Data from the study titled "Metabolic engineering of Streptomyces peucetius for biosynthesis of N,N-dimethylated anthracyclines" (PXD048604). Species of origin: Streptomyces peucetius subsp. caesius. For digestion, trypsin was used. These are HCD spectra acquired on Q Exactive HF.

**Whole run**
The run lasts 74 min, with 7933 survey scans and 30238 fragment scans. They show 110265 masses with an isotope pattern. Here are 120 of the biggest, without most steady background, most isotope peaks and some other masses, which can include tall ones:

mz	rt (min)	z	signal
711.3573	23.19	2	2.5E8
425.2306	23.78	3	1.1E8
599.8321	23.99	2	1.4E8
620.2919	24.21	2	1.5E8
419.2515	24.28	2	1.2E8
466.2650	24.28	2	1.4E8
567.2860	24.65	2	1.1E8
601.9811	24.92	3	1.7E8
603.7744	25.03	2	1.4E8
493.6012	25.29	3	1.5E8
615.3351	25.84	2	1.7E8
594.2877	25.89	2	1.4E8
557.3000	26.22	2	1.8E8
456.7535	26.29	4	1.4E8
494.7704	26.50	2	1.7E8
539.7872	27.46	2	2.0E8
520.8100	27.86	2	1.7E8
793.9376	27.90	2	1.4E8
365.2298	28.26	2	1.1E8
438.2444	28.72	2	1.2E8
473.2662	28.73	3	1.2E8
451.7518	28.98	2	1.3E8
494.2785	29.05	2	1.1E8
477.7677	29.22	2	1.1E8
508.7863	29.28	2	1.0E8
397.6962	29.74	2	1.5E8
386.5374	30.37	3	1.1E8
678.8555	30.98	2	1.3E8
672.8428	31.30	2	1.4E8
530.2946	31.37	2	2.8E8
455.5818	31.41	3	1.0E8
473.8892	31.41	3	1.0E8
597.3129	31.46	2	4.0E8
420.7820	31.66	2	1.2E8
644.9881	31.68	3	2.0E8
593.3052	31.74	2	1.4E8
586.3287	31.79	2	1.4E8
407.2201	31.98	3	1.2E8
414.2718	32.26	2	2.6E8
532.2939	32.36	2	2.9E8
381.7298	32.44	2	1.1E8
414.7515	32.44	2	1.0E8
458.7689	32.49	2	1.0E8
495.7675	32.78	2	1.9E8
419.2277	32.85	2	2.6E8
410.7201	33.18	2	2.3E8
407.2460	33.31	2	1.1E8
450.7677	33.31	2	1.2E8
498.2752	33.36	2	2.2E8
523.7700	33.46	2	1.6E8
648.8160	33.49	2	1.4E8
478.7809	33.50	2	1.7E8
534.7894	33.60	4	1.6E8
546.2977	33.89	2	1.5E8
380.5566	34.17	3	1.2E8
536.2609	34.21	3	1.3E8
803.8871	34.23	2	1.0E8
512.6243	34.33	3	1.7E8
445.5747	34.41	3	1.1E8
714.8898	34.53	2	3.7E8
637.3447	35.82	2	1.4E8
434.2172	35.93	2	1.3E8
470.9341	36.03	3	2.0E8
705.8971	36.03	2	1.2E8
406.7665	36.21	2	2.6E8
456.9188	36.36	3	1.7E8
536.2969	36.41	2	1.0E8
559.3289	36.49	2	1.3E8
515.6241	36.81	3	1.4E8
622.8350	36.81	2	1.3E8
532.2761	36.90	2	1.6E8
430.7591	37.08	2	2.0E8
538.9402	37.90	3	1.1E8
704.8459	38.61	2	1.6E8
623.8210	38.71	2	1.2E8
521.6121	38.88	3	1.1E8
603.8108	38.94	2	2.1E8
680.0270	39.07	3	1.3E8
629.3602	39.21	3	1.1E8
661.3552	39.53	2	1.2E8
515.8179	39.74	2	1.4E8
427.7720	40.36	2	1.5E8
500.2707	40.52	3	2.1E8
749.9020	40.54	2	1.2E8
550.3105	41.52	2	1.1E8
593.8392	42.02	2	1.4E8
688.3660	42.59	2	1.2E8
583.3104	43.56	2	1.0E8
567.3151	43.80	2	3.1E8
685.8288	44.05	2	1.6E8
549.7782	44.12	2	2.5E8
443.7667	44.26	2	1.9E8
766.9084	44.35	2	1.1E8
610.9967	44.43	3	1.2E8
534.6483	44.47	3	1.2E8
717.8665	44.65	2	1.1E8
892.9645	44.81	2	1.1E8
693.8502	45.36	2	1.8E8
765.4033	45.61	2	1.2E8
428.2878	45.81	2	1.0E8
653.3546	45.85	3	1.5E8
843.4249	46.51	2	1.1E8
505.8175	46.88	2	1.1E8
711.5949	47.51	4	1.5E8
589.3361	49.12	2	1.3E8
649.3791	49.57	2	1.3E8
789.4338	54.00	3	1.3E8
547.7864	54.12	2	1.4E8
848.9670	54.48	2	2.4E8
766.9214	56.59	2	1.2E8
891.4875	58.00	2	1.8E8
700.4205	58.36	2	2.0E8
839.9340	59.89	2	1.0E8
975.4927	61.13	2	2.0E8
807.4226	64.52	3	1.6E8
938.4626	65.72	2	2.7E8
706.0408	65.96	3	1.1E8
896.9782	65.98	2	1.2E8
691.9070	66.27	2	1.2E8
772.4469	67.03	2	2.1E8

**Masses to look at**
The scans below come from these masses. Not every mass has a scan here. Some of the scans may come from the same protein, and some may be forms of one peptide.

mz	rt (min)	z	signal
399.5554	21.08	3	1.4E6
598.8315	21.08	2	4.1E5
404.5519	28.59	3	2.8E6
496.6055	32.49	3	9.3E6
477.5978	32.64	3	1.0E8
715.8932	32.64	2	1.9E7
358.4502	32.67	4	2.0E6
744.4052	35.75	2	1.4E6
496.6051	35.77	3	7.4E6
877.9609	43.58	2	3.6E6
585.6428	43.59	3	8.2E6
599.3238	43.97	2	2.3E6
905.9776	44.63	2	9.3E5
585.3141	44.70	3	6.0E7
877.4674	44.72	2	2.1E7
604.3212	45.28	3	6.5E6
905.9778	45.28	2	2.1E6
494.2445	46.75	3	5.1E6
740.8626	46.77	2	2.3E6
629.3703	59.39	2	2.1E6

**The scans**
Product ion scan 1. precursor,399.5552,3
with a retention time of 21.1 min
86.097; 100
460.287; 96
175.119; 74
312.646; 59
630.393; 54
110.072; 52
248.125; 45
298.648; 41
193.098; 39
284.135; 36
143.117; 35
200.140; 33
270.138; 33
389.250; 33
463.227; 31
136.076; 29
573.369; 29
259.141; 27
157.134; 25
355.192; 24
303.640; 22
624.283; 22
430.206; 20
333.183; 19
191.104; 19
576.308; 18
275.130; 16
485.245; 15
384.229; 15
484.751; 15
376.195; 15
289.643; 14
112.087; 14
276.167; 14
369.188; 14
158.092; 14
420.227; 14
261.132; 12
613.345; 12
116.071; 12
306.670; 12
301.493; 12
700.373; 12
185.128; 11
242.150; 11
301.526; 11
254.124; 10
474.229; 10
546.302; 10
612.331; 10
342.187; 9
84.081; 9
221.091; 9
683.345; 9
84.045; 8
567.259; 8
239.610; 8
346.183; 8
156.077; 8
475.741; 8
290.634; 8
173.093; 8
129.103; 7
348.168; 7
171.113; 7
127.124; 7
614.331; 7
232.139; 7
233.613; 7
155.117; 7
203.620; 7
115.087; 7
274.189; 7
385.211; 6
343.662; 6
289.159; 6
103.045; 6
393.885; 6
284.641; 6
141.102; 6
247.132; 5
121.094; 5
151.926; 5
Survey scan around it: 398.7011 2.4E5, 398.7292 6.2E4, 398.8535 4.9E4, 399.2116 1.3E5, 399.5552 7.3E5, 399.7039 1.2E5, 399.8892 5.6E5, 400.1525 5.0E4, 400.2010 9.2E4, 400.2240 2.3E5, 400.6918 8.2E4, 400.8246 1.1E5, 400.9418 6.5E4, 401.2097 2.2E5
Putative IDs:
- TGRN[+0.9840]HGLAITR (prob. 0.85)
Assignments:
  175.119 y1
  276.167 y2
  389.250 y3
  460.287 y4
  573.369 y5
  630.393 y6
  384.229 y7^2+
  158.092 b3^2+
  430.206 b4
  567.259 b5
  284.135 b5^2+
  624.283 b6
  312.646 b6^2+
  369.188 b7^2+
  259.141 y2-17
  275.130 b5-18^2+
  303.640 b6-18^2+
  143.117 int. GL-28
  157.134 int. LA-28
  171.113 int. GL
  185.128 int. LA
  242.150 int. GLA
  86.097 L/I immonium
  110.072 H immonium
  112.087 R-17 immonium

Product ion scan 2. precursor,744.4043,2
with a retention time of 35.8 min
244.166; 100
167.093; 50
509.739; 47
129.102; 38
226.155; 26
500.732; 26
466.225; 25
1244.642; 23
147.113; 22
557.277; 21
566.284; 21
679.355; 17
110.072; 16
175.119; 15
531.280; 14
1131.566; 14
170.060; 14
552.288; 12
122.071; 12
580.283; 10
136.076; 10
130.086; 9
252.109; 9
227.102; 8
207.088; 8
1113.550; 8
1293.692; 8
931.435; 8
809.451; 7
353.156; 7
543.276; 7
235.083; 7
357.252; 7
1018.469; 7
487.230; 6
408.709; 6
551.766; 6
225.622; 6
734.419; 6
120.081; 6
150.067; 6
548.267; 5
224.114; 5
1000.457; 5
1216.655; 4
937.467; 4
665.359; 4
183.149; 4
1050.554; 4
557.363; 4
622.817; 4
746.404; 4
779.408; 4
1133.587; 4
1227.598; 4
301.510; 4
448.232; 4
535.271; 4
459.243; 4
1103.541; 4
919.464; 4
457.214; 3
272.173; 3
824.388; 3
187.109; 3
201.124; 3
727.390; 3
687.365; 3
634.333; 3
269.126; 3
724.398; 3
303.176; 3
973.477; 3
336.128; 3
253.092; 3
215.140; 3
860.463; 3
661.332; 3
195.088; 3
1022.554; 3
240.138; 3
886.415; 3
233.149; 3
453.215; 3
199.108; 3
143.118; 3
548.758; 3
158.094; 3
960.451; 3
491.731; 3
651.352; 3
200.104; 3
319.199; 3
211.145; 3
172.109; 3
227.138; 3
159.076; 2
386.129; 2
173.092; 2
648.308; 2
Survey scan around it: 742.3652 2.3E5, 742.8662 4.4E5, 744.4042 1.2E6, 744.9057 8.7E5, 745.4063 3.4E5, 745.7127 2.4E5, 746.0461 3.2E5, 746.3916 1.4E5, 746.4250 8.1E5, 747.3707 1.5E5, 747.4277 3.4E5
Putative IDs:
- [+57.0215]-HGTLNVHDSLLPK (prob. 0.45)
- H[+57.0215]GTLNVHDSLLPK (prob. 0.40)
Same sequence; the site is what is uncertain.
Assignments, taking the likeliest candidate:
  147.113 y1
  244.166 y2
  357.252 y3
  557.363 y5
  809.451 y7
  1022.554 y9
  1293.692 y12
  195.088 b1
  252.109 b2
  353.156 b3
  580.283 b5
  679.355 b6
  408.709 b7^2+
  931.435 b8
  466.225 b8^2+
  1018.469 b9
  509.739 b9^2+
  1131.566 b10
  566.284 b10^2+
  1244.642 b11
  622.817 b11^2+
  129.102 y1-18
  130.086 y1-17
  226.155 y2-18
  227.138 y2-17
  448.232 b4-18
  661.332 b6-18
  457.214 b8-18^2+
  1000.457 b9-18
  500.732 b9-18^2+
  1113.550 b10-18
  557.277 b10-18^2+
  1227.598 b11-17
  167.093 a1
  224.114 a2
  552.288 a5
  159.076 int. GT
  183.149 int. LP-28
  201.124 int. SL
  211.145 int. LP
  215.140 int. TL
  253.092 int. HD
  110.072 H immonium

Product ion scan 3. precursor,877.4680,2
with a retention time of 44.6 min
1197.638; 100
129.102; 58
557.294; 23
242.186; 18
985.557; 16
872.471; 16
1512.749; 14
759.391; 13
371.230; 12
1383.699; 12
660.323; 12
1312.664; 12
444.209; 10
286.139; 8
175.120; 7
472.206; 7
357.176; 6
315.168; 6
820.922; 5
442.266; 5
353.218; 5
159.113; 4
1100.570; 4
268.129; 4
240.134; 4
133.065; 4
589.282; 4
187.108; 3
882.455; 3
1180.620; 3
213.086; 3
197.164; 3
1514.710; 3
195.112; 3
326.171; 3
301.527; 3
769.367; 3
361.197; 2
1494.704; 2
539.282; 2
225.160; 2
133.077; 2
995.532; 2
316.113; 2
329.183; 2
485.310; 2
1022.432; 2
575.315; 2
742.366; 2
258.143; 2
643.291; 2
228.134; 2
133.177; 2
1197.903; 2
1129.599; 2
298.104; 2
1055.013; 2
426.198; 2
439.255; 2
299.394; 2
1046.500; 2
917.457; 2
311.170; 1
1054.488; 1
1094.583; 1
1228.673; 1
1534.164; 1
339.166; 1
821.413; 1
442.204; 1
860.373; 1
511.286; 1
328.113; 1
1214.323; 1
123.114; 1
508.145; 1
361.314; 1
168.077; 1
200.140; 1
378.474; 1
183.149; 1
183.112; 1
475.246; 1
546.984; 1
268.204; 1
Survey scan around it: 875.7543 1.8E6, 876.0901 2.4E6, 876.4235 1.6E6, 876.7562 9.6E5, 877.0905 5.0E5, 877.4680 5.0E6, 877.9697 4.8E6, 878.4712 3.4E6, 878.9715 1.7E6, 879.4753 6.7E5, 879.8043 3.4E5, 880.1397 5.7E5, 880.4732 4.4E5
Putative IDs:
- LKEADPDIIVANNWR (prob. 0.99)
Assignments:
  175.120 y1
  361.197 y2
  475.246 y3
  589.282 y4
  660.323 y5
  759.391 y6
  872.471 y7
  985.557 y8
  1100.570 y9
  1197.638 y10
  1312.664 y11
  1383.699 y12
  1512.749 y13
  820.922 y14^2+
  242.186 b2
  371.230 b3
  442.266 b4
  557.294 b5
  769.367 b7
  882.455 b8
  995.532 b9
  643.291 y5-17
  742.366 y6-17
  1180.620 y10-17
  225.160 b2-17
  353.218 b3-18
  539.282 b5-18
  213.086 int. DP
  240.134 int. KE-18
  258.143 int. KE
  298.104 int. EAD-18
  311.170 int. KEA-18
  316.113 int. EAD
  326.171 int. PDI
  328.113 int. DPD
  329.183 int. KEA
  439.255 int. PDII
  444.209 int. KEAD

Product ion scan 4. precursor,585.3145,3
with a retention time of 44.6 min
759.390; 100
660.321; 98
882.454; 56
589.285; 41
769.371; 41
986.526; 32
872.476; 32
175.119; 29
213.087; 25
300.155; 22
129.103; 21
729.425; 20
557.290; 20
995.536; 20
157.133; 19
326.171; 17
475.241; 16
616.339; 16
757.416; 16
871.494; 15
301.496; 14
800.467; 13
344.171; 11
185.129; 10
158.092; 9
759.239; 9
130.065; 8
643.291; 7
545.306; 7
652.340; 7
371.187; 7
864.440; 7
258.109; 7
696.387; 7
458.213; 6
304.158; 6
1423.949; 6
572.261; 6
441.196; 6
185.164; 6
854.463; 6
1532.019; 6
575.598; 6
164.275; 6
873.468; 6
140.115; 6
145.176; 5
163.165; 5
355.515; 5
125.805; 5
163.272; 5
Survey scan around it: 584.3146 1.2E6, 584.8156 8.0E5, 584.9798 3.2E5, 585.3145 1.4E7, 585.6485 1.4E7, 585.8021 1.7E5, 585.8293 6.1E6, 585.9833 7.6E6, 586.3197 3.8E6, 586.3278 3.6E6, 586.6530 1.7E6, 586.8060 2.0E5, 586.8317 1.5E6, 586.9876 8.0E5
The same neutral mass as scan 3, at another charge and at about the same time. The peaks in common include that scan's b8, b9, y1, y3, y4, y5, y6 and y7.
Putative IDs:
- LKEADPDIIVANNWR (prob. 0.98)
Assignments:
  175.119 y1
  475.241 y3
  589.285 y4
  660.321 y5
  759.390 y6
  872.476 y7
  557.290 b5
  769.371 b7
  882.454 b8
  995.536 b9
  158.092 y1-17
  344.171 y2-17
  458.213 y3-17
  572.261 y4-17
  643.291 y5-17
  864.440 b8-18
  854.463 a8
  213.087 int. DP
  326.171 int. PDI
  441.196 int. DPDI
Another precursor seems to contribute: ALDAALAQIER (2+), giving b2 185.129, b3 300.155, y4 545.306, y5 616.339, y6 729.425, y8 871.494, y9 986.526

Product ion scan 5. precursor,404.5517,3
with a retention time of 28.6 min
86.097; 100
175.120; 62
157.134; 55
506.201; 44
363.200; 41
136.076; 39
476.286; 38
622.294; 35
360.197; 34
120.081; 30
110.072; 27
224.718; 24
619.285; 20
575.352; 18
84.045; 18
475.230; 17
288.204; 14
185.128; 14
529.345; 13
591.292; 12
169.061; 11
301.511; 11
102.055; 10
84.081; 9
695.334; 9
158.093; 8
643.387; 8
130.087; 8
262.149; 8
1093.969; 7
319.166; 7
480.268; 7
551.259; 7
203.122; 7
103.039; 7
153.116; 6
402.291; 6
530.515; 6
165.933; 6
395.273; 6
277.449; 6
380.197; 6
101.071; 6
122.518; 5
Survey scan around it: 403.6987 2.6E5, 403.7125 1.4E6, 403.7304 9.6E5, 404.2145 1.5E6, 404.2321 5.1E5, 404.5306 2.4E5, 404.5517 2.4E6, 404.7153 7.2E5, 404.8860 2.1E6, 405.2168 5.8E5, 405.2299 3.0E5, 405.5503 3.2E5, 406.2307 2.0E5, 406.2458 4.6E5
Putative IDs:
- EGAEHLVLTSR (prob. 0.95)
Assignments:
  175.120 y1
  262.149 y2
  363.200 y3
  476.286 y4
  575.352 y5
  158.093 y1-17
  169.061 b2-18
  506.201 b5-18
  619.285 b6-18
  102.055 a1
  380.197 int. EHL
  84.045 E-18 immonium
  86.097 L/I immonium
  110.072 H immonium

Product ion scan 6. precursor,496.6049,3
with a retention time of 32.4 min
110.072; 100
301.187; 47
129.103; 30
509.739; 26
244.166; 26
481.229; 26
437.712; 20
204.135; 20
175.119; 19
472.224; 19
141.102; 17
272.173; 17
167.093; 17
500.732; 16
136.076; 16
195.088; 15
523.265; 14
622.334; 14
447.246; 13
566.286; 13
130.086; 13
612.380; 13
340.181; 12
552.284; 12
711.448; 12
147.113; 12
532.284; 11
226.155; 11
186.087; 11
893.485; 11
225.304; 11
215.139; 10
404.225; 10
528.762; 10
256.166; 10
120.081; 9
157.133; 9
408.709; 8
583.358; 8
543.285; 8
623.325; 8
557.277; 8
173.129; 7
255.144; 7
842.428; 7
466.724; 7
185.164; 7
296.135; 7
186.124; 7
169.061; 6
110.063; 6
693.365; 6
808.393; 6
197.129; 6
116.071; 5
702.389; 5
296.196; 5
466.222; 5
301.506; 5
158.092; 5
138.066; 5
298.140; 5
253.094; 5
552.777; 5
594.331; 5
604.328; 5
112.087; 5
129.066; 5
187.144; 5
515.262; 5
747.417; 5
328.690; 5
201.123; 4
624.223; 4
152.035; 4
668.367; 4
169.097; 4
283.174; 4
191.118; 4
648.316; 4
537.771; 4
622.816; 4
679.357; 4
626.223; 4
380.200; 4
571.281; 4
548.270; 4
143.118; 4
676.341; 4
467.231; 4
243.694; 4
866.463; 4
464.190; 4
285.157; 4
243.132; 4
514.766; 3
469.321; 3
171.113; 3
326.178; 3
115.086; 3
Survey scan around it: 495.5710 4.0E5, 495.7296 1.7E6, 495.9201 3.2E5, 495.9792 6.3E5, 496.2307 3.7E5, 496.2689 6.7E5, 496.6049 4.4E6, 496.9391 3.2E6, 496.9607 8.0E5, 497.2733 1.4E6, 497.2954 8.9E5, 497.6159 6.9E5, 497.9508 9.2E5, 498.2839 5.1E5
Putative IDs:
- HGTLNVH[+57.0215]DSLLPK (prob. 0.60)
- HGTLNVHD[+57.0215]SLLPK (prob. 0.10)
Same sequence; the site is what is uncertain.
Assignments, taking the likeliest candidate:
  147.113 y1
  244.166 y2
  866.463 y7
  195.088 b2
  296.135 b3
  523.265 b5
  622.334 b6
  408.709 b7^2+
  466.222 b8^2+
  509.739 b9^2+
  566.286 b10^2+
  622.816 b11^2+
  129.103 y1-18
  130.086 y1-17
  226.155 y2-18
  604.328 b6-18
  500.732 b9-18^2+
  557.277 b10-18^2+
  167.093 a2
  110.072 H immonium

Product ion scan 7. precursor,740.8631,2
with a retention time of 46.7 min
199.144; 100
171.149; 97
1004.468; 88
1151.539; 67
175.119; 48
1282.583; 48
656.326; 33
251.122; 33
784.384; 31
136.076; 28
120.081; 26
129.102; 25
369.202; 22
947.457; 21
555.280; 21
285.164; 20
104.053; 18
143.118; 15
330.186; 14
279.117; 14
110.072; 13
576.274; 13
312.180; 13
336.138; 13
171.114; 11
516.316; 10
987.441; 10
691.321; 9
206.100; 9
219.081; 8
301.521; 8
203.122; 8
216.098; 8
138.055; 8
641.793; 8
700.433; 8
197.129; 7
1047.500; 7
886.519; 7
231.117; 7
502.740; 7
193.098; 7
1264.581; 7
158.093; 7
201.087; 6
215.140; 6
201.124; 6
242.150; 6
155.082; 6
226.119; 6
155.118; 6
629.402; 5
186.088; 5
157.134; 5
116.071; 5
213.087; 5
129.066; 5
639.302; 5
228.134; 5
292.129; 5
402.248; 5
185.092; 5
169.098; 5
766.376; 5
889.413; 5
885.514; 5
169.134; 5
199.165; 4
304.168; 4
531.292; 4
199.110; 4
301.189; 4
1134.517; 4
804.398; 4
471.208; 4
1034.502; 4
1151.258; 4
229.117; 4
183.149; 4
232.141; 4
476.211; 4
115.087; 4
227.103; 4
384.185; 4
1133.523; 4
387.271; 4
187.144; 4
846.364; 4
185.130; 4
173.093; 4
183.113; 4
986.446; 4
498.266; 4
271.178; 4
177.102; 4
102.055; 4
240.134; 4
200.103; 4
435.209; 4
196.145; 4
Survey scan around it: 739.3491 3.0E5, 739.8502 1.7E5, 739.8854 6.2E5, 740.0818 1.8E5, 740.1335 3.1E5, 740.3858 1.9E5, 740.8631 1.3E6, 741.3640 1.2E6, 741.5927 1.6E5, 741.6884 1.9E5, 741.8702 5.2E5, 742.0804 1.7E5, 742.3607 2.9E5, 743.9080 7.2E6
Putative IDs:
- VVMFGYQTWGHR (prob. 0.99)
Assignments:
  175.119 y1
  312.180 y2
  369.202 y3
  555.280 y4
  656.326 y5
  784.384 y6
  947.457 y7
  1004.468 y8
  502.740 y8^2+
  1151.539 y9
  576.274 y9^2+
  1282.583 y10
  641.793 y10^2+
  691.321 y11^2+
  199.144 b2
  330.186 b3
  158.093 y1-17
  639.302 y5-17
  766.376 y6-18
  384.185 y6-17^2+
  987.441 y8-17
  1133.523 y9-18
  1134.517 y9-17
  1264.581 y10-18
  171.149 a2
  203.122 int. VM-28
  231.117 int. VM
  251.122 int. MF-28
  279.117 int. MF
  292.129 int. YQ
  336.138 int. MFG
  435.209 int. VMFG
  104.053 M immonium
  110.072 H immonium
  120.081 F immonium
  136.076 Y immonium

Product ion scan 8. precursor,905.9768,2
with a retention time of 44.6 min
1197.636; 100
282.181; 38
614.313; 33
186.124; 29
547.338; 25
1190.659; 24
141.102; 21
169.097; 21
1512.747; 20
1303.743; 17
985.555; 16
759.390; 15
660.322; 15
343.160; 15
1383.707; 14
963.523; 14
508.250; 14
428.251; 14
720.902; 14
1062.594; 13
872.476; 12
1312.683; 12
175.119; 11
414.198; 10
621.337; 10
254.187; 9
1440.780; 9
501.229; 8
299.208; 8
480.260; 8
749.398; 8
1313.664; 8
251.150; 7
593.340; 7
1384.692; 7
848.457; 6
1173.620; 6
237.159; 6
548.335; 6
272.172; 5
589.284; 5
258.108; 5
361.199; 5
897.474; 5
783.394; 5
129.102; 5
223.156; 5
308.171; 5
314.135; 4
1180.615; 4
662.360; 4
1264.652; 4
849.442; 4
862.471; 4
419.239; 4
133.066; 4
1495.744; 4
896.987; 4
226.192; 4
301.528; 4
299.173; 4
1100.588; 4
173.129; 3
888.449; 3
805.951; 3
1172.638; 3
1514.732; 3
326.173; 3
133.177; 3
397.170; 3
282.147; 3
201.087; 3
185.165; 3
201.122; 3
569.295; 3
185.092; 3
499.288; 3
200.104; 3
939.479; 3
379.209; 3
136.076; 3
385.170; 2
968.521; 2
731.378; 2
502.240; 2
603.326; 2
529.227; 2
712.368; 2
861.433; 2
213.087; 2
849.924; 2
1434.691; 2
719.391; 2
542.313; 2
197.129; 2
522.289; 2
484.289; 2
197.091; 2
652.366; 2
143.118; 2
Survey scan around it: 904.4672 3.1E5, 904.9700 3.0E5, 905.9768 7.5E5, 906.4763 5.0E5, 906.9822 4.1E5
Putative IDs:
- LK[+57.0215]EADPDIIVANNWR (prob. 0.50)
- [+57.0215]-LKEADPDIIVANNWR (prob. 0.25)
Same sequence; the site is what is uncertain.
Assignments, taking the likeliest candidate:
  175.119 y1
  361.199 y2
  589.284 y4
  660.322 y5
  759.390 y6
  872.476 y7
  985.555 y8
  1100.588 y9
  1197.636 y10
  1383.707 y12
  1512.747 y13
  849.442 y14^2+
  299.208 b2
  428.251 b3
  499.288 b4
  614.313 b5
  939.479 b8
  1180.615 y10-17
  282.181 b2-17
  603.326 b11-17^2+
  185.092 int. DP-28
  201.087 int. EA
  213.087 int. DP
  326.173 int. PDI
  501.229 int. K[+57.0215]EAD

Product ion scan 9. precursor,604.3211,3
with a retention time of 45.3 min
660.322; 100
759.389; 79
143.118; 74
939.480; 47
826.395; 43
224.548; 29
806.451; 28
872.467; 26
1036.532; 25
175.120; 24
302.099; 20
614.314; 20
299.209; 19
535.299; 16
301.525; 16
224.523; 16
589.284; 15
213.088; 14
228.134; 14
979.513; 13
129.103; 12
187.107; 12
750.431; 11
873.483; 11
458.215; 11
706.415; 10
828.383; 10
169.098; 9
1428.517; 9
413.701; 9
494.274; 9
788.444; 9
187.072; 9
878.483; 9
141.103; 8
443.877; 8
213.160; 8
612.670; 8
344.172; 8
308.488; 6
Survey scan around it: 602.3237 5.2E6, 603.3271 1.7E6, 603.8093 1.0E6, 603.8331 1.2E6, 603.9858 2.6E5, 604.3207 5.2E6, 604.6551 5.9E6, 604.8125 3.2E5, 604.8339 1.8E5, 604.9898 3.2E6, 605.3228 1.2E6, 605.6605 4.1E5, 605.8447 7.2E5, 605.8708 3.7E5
Putative IDs:
- LK[+57.0215]EADPDIIVANNWR (prob. 0.45)
- [+57.0215]-LKEADPDIIVANNWR (prob. 0.25)
Same sequence; the site is what is uncertain.
Assignments, taking the likeliest candidate:
  175.120 y1
  589.284 y4
  660.322 y5
  759.389 y6
  872.467 y7
  299.209 b2
  614.314 b5
  826.395 b7
  413.701 b7^2+
  939.480 b8
  344.172 y2-17
  458.215 y3-17
  141.103 b2-18^2+
  187.072 int. AD
  213.088 int. DP
  213.160 int. IV

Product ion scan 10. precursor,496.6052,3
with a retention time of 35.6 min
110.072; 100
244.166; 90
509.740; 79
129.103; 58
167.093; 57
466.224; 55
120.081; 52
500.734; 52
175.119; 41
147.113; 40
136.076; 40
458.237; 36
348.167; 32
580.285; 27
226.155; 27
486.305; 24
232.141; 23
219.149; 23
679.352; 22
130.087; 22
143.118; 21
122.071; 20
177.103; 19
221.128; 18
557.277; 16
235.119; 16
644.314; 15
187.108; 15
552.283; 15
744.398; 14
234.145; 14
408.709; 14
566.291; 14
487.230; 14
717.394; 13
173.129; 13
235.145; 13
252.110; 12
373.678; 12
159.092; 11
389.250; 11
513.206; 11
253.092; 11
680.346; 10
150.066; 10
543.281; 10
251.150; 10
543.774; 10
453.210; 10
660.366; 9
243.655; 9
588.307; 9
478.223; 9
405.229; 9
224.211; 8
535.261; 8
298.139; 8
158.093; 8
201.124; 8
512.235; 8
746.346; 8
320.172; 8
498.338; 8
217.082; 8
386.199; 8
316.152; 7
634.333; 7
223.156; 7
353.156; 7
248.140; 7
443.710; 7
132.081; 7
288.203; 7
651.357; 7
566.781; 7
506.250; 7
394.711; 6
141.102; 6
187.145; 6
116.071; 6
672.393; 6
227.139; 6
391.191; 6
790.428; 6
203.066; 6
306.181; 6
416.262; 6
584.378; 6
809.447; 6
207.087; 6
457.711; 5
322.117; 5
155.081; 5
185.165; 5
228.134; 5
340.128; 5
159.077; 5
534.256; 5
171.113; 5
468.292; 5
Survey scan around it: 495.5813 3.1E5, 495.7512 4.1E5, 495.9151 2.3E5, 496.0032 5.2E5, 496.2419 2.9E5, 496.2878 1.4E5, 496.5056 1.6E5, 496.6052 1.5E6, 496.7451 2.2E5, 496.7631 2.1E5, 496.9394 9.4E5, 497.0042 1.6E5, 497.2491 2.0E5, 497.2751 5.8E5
Putative IDs:
- [+57.0215]-HGTLNVHDSLLPK (prob. 0.45)
- H[+57.0215]GTLNVHDSLLPK (prob. 0.25)
Same sequence; the site is what is uncertain.
Assignments, taking the likeliest candidate:
  147.113 y1
  244.166 y2
  672.393 y6
  809.447 y7
  405.229 y7^2+
  252.110 b2
  353.156 b3
  580.285 b5
  679.352 b6
  408.709 b7^2+
  466.224 b8^2+
  509.740 b9^2+
  129.103 y1-18
  130.087 y1-17
  226.155 y2-18
  227.139 y2-17
  457.711 b8-17^2+
  500.734 b9-18^2+
  557.277 b10-18^2+
  167.093 a1
  651.357 a6
  744.398 prec^2+
  298.139 int. DSL-18
  316.152 int. DSL
  322.117 int. HDS-18
  340.128 int. HDS
  453.210 int. HDSL
  110.072 H immonium

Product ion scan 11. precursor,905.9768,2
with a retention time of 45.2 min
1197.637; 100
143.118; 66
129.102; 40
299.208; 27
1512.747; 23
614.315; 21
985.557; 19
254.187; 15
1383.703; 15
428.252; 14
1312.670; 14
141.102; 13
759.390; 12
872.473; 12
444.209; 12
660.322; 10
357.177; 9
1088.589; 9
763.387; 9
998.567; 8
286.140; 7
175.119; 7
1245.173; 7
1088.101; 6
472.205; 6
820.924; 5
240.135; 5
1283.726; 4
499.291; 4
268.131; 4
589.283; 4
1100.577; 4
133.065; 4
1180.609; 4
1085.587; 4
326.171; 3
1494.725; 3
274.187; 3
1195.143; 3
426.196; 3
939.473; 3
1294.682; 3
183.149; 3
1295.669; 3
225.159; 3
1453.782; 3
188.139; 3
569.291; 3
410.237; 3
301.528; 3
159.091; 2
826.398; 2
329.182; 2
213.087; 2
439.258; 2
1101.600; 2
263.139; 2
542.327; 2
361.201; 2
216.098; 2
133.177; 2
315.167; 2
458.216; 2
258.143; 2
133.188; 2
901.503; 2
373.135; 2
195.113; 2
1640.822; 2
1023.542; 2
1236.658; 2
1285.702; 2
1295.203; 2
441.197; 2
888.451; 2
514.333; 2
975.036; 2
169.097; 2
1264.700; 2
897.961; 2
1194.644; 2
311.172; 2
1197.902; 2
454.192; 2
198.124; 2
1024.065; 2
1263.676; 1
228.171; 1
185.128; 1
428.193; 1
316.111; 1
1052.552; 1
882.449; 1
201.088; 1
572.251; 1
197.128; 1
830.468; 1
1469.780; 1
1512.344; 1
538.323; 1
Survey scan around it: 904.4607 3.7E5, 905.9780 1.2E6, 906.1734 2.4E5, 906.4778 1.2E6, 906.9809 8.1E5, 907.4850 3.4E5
Relative to scan 4, the neutral mass is about 57.02 Da heavier. Shared peaks include that scan's y1, y4, y5, y6 and y7. Moved by the same mass: that scan's b5 to 614.315, b7 to 826.398, b8 to 939.473, b9 to 1052.552.
Putative IDs:
- [+57.0215]-LKEADPDIIVANNWR (prob. 0.85)
Assignments:
  175.119 y1
  361.201 y2
  589.283 y4
  660.322 y5
  759.390 y6
  872.473 y7
  985.557 y8
  1100.577 y9
  1197.637 y10
  1312.670 y11
  1383.703 y12
  1512.747 y13
  820.924 y14^2+
  299.208 b2
  428.252 b3
  499.291 b4
  614.315 b5
  826.398 b7
  939.473 b8
  1052.552 b9
  458.216 y3-17
  572.251 y4-17
  1180.609 y10-17
  1494.725 y13-18
  410.237 b3-18
  143.118 a1
  201.088 int. EA
  213.087 int. DP
  240.135 int. KE-18
  258.143 int. KE
  311.172 int. KEA-18
  316.111 int. EAD
  326.171 int. PDI
  329.182 int. KEA
  439.258 int. PDII
  441.197 int. DPDI
  444.209 int. KEAD
  538.323 int. PDIIV
  159.091 W immonium

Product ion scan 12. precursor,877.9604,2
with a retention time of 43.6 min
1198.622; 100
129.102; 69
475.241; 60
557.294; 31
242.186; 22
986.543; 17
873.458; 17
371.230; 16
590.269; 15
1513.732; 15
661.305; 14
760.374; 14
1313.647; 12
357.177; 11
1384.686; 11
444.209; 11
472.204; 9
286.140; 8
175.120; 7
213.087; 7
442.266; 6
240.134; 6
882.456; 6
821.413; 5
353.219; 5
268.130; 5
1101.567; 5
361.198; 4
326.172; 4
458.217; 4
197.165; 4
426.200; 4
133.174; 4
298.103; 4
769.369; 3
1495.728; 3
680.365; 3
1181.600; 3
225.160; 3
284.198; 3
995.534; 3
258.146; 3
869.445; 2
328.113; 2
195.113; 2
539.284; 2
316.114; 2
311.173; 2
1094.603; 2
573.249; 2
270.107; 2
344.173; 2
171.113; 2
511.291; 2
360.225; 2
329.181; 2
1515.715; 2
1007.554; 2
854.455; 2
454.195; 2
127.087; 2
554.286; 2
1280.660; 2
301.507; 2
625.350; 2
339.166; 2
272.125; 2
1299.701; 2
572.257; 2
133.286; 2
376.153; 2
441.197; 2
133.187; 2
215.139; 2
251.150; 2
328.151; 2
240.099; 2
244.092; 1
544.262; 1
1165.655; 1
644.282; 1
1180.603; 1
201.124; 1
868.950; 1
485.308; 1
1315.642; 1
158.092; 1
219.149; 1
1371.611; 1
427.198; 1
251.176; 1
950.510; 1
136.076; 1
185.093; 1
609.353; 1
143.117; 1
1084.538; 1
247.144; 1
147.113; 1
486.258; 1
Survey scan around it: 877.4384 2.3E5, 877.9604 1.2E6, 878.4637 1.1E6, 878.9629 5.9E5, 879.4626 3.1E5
Relative to scan 4, this peptide measures about 0.98 Da heavier. The peaks in common include that scan's b5, b7, b8, b9, y1 and y3. Shifted by that mass: that scan's y4 to 590.269, y5 to 661.305, y6 to 760.374, y7 to 873.458.
Putative IDs:
- LKEADPDIIVAN[+0.9840]NWR (prob. 0.99)
Assignments:
  175.120 y1
  361.198 y2
  475.241 y3
  590.269 y4
  661.305 y5
  760.374 y6
  873.458 y7
  986.543 y8
  1101.567 y9
  1198.622 y10
  1313.647 y11
  1384.686 y12
  1513.732 y13
  821.413 y14^2+
  242.186 b2
  371.230 b3
  442.266 b4
  557.294 b5
  769.369 b7
  882.456 b8
  995.534 b9
  1094.603 b10
  1165.655 b11
  158.092 y1-17
  344.173 y2-17
  458.217 y3-17
  572.257 y4-18
  644.282 y5-17
  1084.538 y9-17
  1180.603 y10-18
  1181.600 y10-17
  1495.728 y13-18
  225.160 b2-17
  353.219 b3-18
  539.284 b5-18
  868.950 prec-18^2+
  869.445 prec-17^2+
  143.117 int. VA-28
  171.113 int. VA
  185.093 int. DP-28
  213.087 int. DP
  240.134 int. KE-18
  258.146 int. KE
  284.198 int. IVA
  286.140 int. VAN[+0.9840]
  298.103 int. EAD-18
  311.173 int. KEA-18
  316.114 int. EAD
  326.172 int. PDI
  328.113 int. DPD
  329.181 int. KEA
  441.197 int. DPDI
  444.209 int. KEAD

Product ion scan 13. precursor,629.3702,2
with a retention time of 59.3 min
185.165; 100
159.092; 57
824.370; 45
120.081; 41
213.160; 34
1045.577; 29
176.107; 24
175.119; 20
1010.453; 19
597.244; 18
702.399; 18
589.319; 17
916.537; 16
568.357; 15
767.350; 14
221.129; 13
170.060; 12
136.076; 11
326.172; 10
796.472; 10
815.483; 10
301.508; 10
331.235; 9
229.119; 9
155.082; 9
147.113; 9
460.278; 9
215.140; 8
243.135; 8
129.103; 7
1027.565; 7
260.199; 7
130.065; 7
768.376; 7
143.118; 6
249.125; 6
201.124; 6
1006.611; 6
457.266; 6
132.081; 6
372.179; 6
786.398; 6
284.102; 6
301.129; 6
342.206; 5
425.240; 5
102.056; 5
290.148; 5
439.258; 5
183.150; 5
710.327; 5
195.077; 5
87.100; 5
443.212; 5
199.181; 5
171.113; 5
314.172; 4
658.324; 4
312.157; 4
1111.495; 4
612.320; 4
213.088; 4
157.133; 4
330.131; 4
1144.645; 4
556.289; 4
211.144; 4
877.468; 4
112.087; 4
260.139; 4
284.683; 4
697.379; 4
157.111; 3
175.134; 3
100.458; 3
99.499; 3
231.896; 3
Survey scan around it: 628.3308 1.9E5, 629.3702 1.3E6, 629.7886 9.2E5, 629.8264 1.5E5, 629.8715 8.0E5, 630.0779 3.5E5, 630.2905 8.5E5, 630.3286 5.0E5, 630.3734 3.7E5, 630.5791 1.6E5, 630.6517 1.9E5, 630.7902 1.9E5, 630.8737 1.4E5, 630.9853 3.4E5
Putative IDs:
- IVETLIEEALK (prob. 0.99)
Assignments:
  147.113 y1
  260.199 y2
  331.235 y3
  460.278 y4
  589.319 y5
  702.399 y6
  815.483 y7
  916.537 y8
  1045.577 y9
  1144.645 y10
  213.160 b2
  342.206 b3
  129.103 y1-18
  1027.565 y9-18
  425.240 b4-18
  185.165 a2
  314.172 int. EAL
  330.131 int. EEA
  372.179 int. IEE
  443.212 int. IEEA
  457.266 int. ETLI
  102.056 E immonium
Another precursor seems to contribute: FTWGGIFC[+57.0215]DR (2+), giving y1 175.119, b2 249.125, y2 290.148, y4 597.244, y5 710.327, y6 767.350, y7 824.370, y8 1010.453, y9 1111.495

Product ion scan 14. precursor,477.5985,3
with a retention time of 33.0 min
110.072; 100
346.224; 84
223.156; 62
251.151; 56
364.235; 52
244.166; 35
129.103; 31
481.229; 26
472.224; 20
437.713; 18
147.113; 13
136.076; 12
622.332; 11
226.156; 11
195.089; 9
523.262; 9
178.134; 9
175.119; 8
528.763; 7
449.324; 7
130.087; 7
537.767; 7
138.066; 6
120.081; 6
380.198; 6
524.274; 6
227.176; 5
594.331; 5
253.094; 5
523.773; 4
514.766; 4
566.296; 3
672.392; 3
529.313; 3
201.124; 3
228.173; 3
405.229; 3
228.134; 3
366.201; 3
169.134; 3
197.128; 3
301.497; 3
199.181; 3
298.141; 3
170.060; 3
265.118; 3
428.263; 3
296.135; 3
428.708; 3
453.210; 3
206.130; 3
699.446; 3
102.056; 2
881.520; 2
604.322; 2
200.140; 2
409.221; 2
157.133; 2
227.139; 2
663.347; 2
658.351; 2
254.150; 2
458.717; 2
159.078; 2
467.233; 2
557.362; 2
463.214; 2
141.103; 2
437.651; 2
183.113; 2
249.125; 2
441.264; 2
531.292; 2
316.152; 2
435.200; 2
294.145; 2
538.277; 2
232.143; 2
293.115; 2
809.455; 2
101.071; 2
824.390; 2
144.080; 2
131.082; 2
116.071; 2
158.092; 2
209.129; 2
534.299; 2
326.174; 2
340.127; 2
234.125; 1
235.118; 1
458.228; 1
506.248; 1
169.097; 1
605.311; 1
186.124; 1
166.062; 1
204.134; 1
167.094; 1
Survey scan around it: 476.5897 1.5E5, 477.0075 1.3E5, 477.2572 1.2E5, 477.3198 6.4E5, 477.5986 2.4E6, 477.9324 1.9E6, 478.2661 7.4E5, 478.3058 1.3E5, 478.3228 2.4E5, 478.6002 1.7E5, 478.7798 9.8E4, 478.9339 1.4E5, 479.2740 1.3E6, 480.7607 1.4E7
Putative IDs:
- HGTLNVHDSLLPK (prob. 0.99)
Assignments:
  147.113 y1
  244.166 y2
  557.362 y5
  672.392 y6
  809.455 y7
  405.229 y7^2+
  195.089 b2
  296.135 b3
  409.221 b4
  523.262 b5
  622.332 b6
  380.198 b7^2+
  437.713 b8^2+
  481.229 b9^2+
  537.767 b10^2+
  129.103 y1-18
  130.087 y1-17
  226.156 y2-18
  227.139 y2-17
  604.322 b6-18
  605.311 b6-17
  428.708 b8-18^2+
  472.224 b9-18^2+
  528.763 b10-18^2+
  167.094 a2
  298.141 int. DSL-18
  316.152 int. DSL
  340.127 int. HDS
  453.210 int. HDSL
  110.072 H immonium

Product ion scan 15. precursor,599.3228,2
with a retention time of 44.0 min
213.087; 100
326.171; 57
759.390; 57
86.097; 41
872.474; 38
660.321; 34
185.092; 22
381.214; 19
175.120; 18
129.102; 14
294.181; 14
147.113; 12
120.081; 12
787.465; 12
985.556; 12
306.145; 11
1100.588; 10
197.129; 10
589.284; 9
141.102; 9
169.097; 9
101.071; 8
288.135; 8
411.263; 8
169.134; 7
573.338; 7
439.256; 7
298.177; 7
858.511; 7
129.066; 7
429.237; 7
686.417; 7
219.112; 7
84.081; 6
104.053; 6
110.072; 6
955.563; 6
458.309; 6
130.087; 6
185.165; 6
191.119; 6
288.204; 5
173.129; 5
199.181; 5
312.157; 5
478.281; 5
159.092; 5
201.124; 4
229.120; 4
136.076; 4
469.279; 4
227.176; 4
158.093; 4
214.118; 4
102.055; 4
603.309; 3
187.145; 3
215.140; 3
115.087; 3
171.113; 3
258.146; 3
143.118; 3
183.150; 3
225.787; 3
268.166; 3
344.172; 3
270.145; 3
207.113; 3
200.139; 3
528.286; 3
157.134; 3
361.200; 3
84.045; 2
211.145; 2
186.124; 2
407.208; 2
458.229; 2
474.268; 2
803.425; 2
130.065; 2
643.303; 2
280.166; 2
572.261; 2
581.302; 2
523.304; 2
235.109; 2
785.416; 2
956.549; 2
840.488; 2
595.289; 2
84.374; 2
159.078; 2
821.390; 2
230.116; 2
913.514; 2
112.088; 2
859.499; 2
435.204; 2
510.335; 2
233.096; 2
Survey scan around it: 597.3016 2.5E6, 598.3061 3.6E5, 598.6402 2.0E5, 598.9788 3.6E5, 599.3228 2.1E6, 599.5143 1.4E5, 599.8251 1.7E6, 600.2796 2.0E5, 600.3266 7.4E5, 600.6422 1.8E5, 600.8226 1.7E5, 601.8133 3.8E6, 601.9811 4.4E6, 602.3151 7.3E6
Against scan 3, the neutral mass is about 556.29 Da lighter. Shared peaks include scan 3's y1, y2, y4, y5, y6, y7, y8 and y9. Moved by the same mass: scan 3's b8 to 326.171 (b3 here).
Putative IDs:
- PDIIVANNWR (prob. 0.99)
Assignments:
  175.120 y1
  361.200 y2
  589.284 y4
  660.321 y5
  759.390 y6
  872.474 y7
  985.556 y8
  1100.588 y9
  213.087 b2
  326.171 b3
  439.256 b4
  158.093 y1-17
  344.172 y2-17
  572.261 y4-17
  185.092 a2
  298.177 a3
  411.263 a4
  143.118 int. VA-28
  171.113 int. VA
  199.181 int. II-28
  201.124 int. DI-28
  227.176 int. II
  229.120 int. DI
  86.097 L/I immonium
  112.088 R-17 immonium
  159.092 W immonium

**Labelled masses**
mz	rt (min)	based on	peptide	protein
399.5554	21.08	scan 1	TGRN[+0.9840]HGLAITR	Methionyl-tRNA formyltransferase (A0ABY6IEU9)
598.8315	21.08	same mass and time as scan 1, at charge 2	TGRN[+0.9840]HGLAITR	Methionyl-tRNA formyltransferase (A0ABY6IEU9)
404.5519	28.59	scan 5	EGAEHLVLTSR	-
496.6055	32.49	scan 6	HGTLNVH[+57.0215]DSLLPK (uncertain)	Methionyl-tRNA formyltransferase (A0ABY6IEU9), if the peptide is right
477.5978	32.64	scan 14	HGTLNVHDSLLPK	Methionyl-tRNA formyltransferase (A0ABY6IEU9)
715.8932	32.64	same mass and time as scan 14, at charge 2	HGTLNVHDSLLPK	Methionyl-tRNA formyltransferase (A0ABY6IEU9)
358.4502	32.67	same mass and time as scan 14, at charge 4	HGTLNVHDSLLPK	Methionyl-tRNA formyltransferase (A0ABY6IEU9)
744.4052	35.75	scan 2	[+57.0215]-HGTLNVHDSLLPK (site uncertain)	Methionyl-tRNA formyltransferase (A0ABY6IEU9)
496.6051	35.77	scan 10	[+57.0215]-HGTLNVHDSLLPK (only a guess)	Methionyl-tRNA formyltransferase (A0ABY6IEU9), if the peptide is right
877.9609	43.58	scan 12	LKEADPDIIVAN[+0.9840]NWR	Methionyl-tRNA formyltransferase (A0ABY6IEU9)
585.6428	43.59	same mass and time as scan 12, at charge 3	LKEADPDIIVAN[+0.9840]NWR	Methionyl-tRNA formyltransferase (A0ABY6IEU9)
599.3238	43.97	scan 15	PDIIVANNWR	Methionyl-tRNA formyltransferase (A0ABY6IEU9)
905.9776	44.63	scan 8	LK[+57.0215]EADPDIIVANNWR (only a guess)	Methionyl-tRNA formyltransferase (A0ABY6IEU9), if the peptide is right
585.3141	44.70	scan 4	LKEADPDIIVANNWR	Methionyl-tRNA formyltransferase (A0ABY6IEU9)
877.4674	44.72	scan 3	LKEADPDIIVANNWR	Methionyl-tRNA formyltransferase (A0ABY6IEU9)
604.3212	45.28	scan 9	LK[+57.0215]EADPDIIVANNWR (only a guess)	Methionyl-tRNA formyltransferase (A0ABY6IEU9), if the peptide is right
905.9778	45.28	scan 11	[+57.0215]-LKEADPDIIVANNWR	Methionyl-tRNA formyltransferase (A0ABY6IEU9)
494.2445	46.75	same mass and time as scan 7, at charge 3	VVMFGYQTWGHR	Methionyl-tRNA formyltransferase (A0ABY6IEU9)
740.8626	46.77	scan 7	VVMFGYQTWGHR	Methionyl-tRNA formyltransferase (A0ABY6IEU9)
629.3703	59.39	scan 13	IVETLIEEALK	-

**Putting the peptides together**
- Scans 1, 2, 3, 4, 7, 11, 12, 14 and 15: 5 peptides of Methionyl-tRNA formyltransferase (OGH68_30800, A0ABY6IEU9). These scans cover residues 3-14, 73-87, 100-112 and 279-289 of its 315 residues. Scans 6, 8, 9 and 10 may belong here too.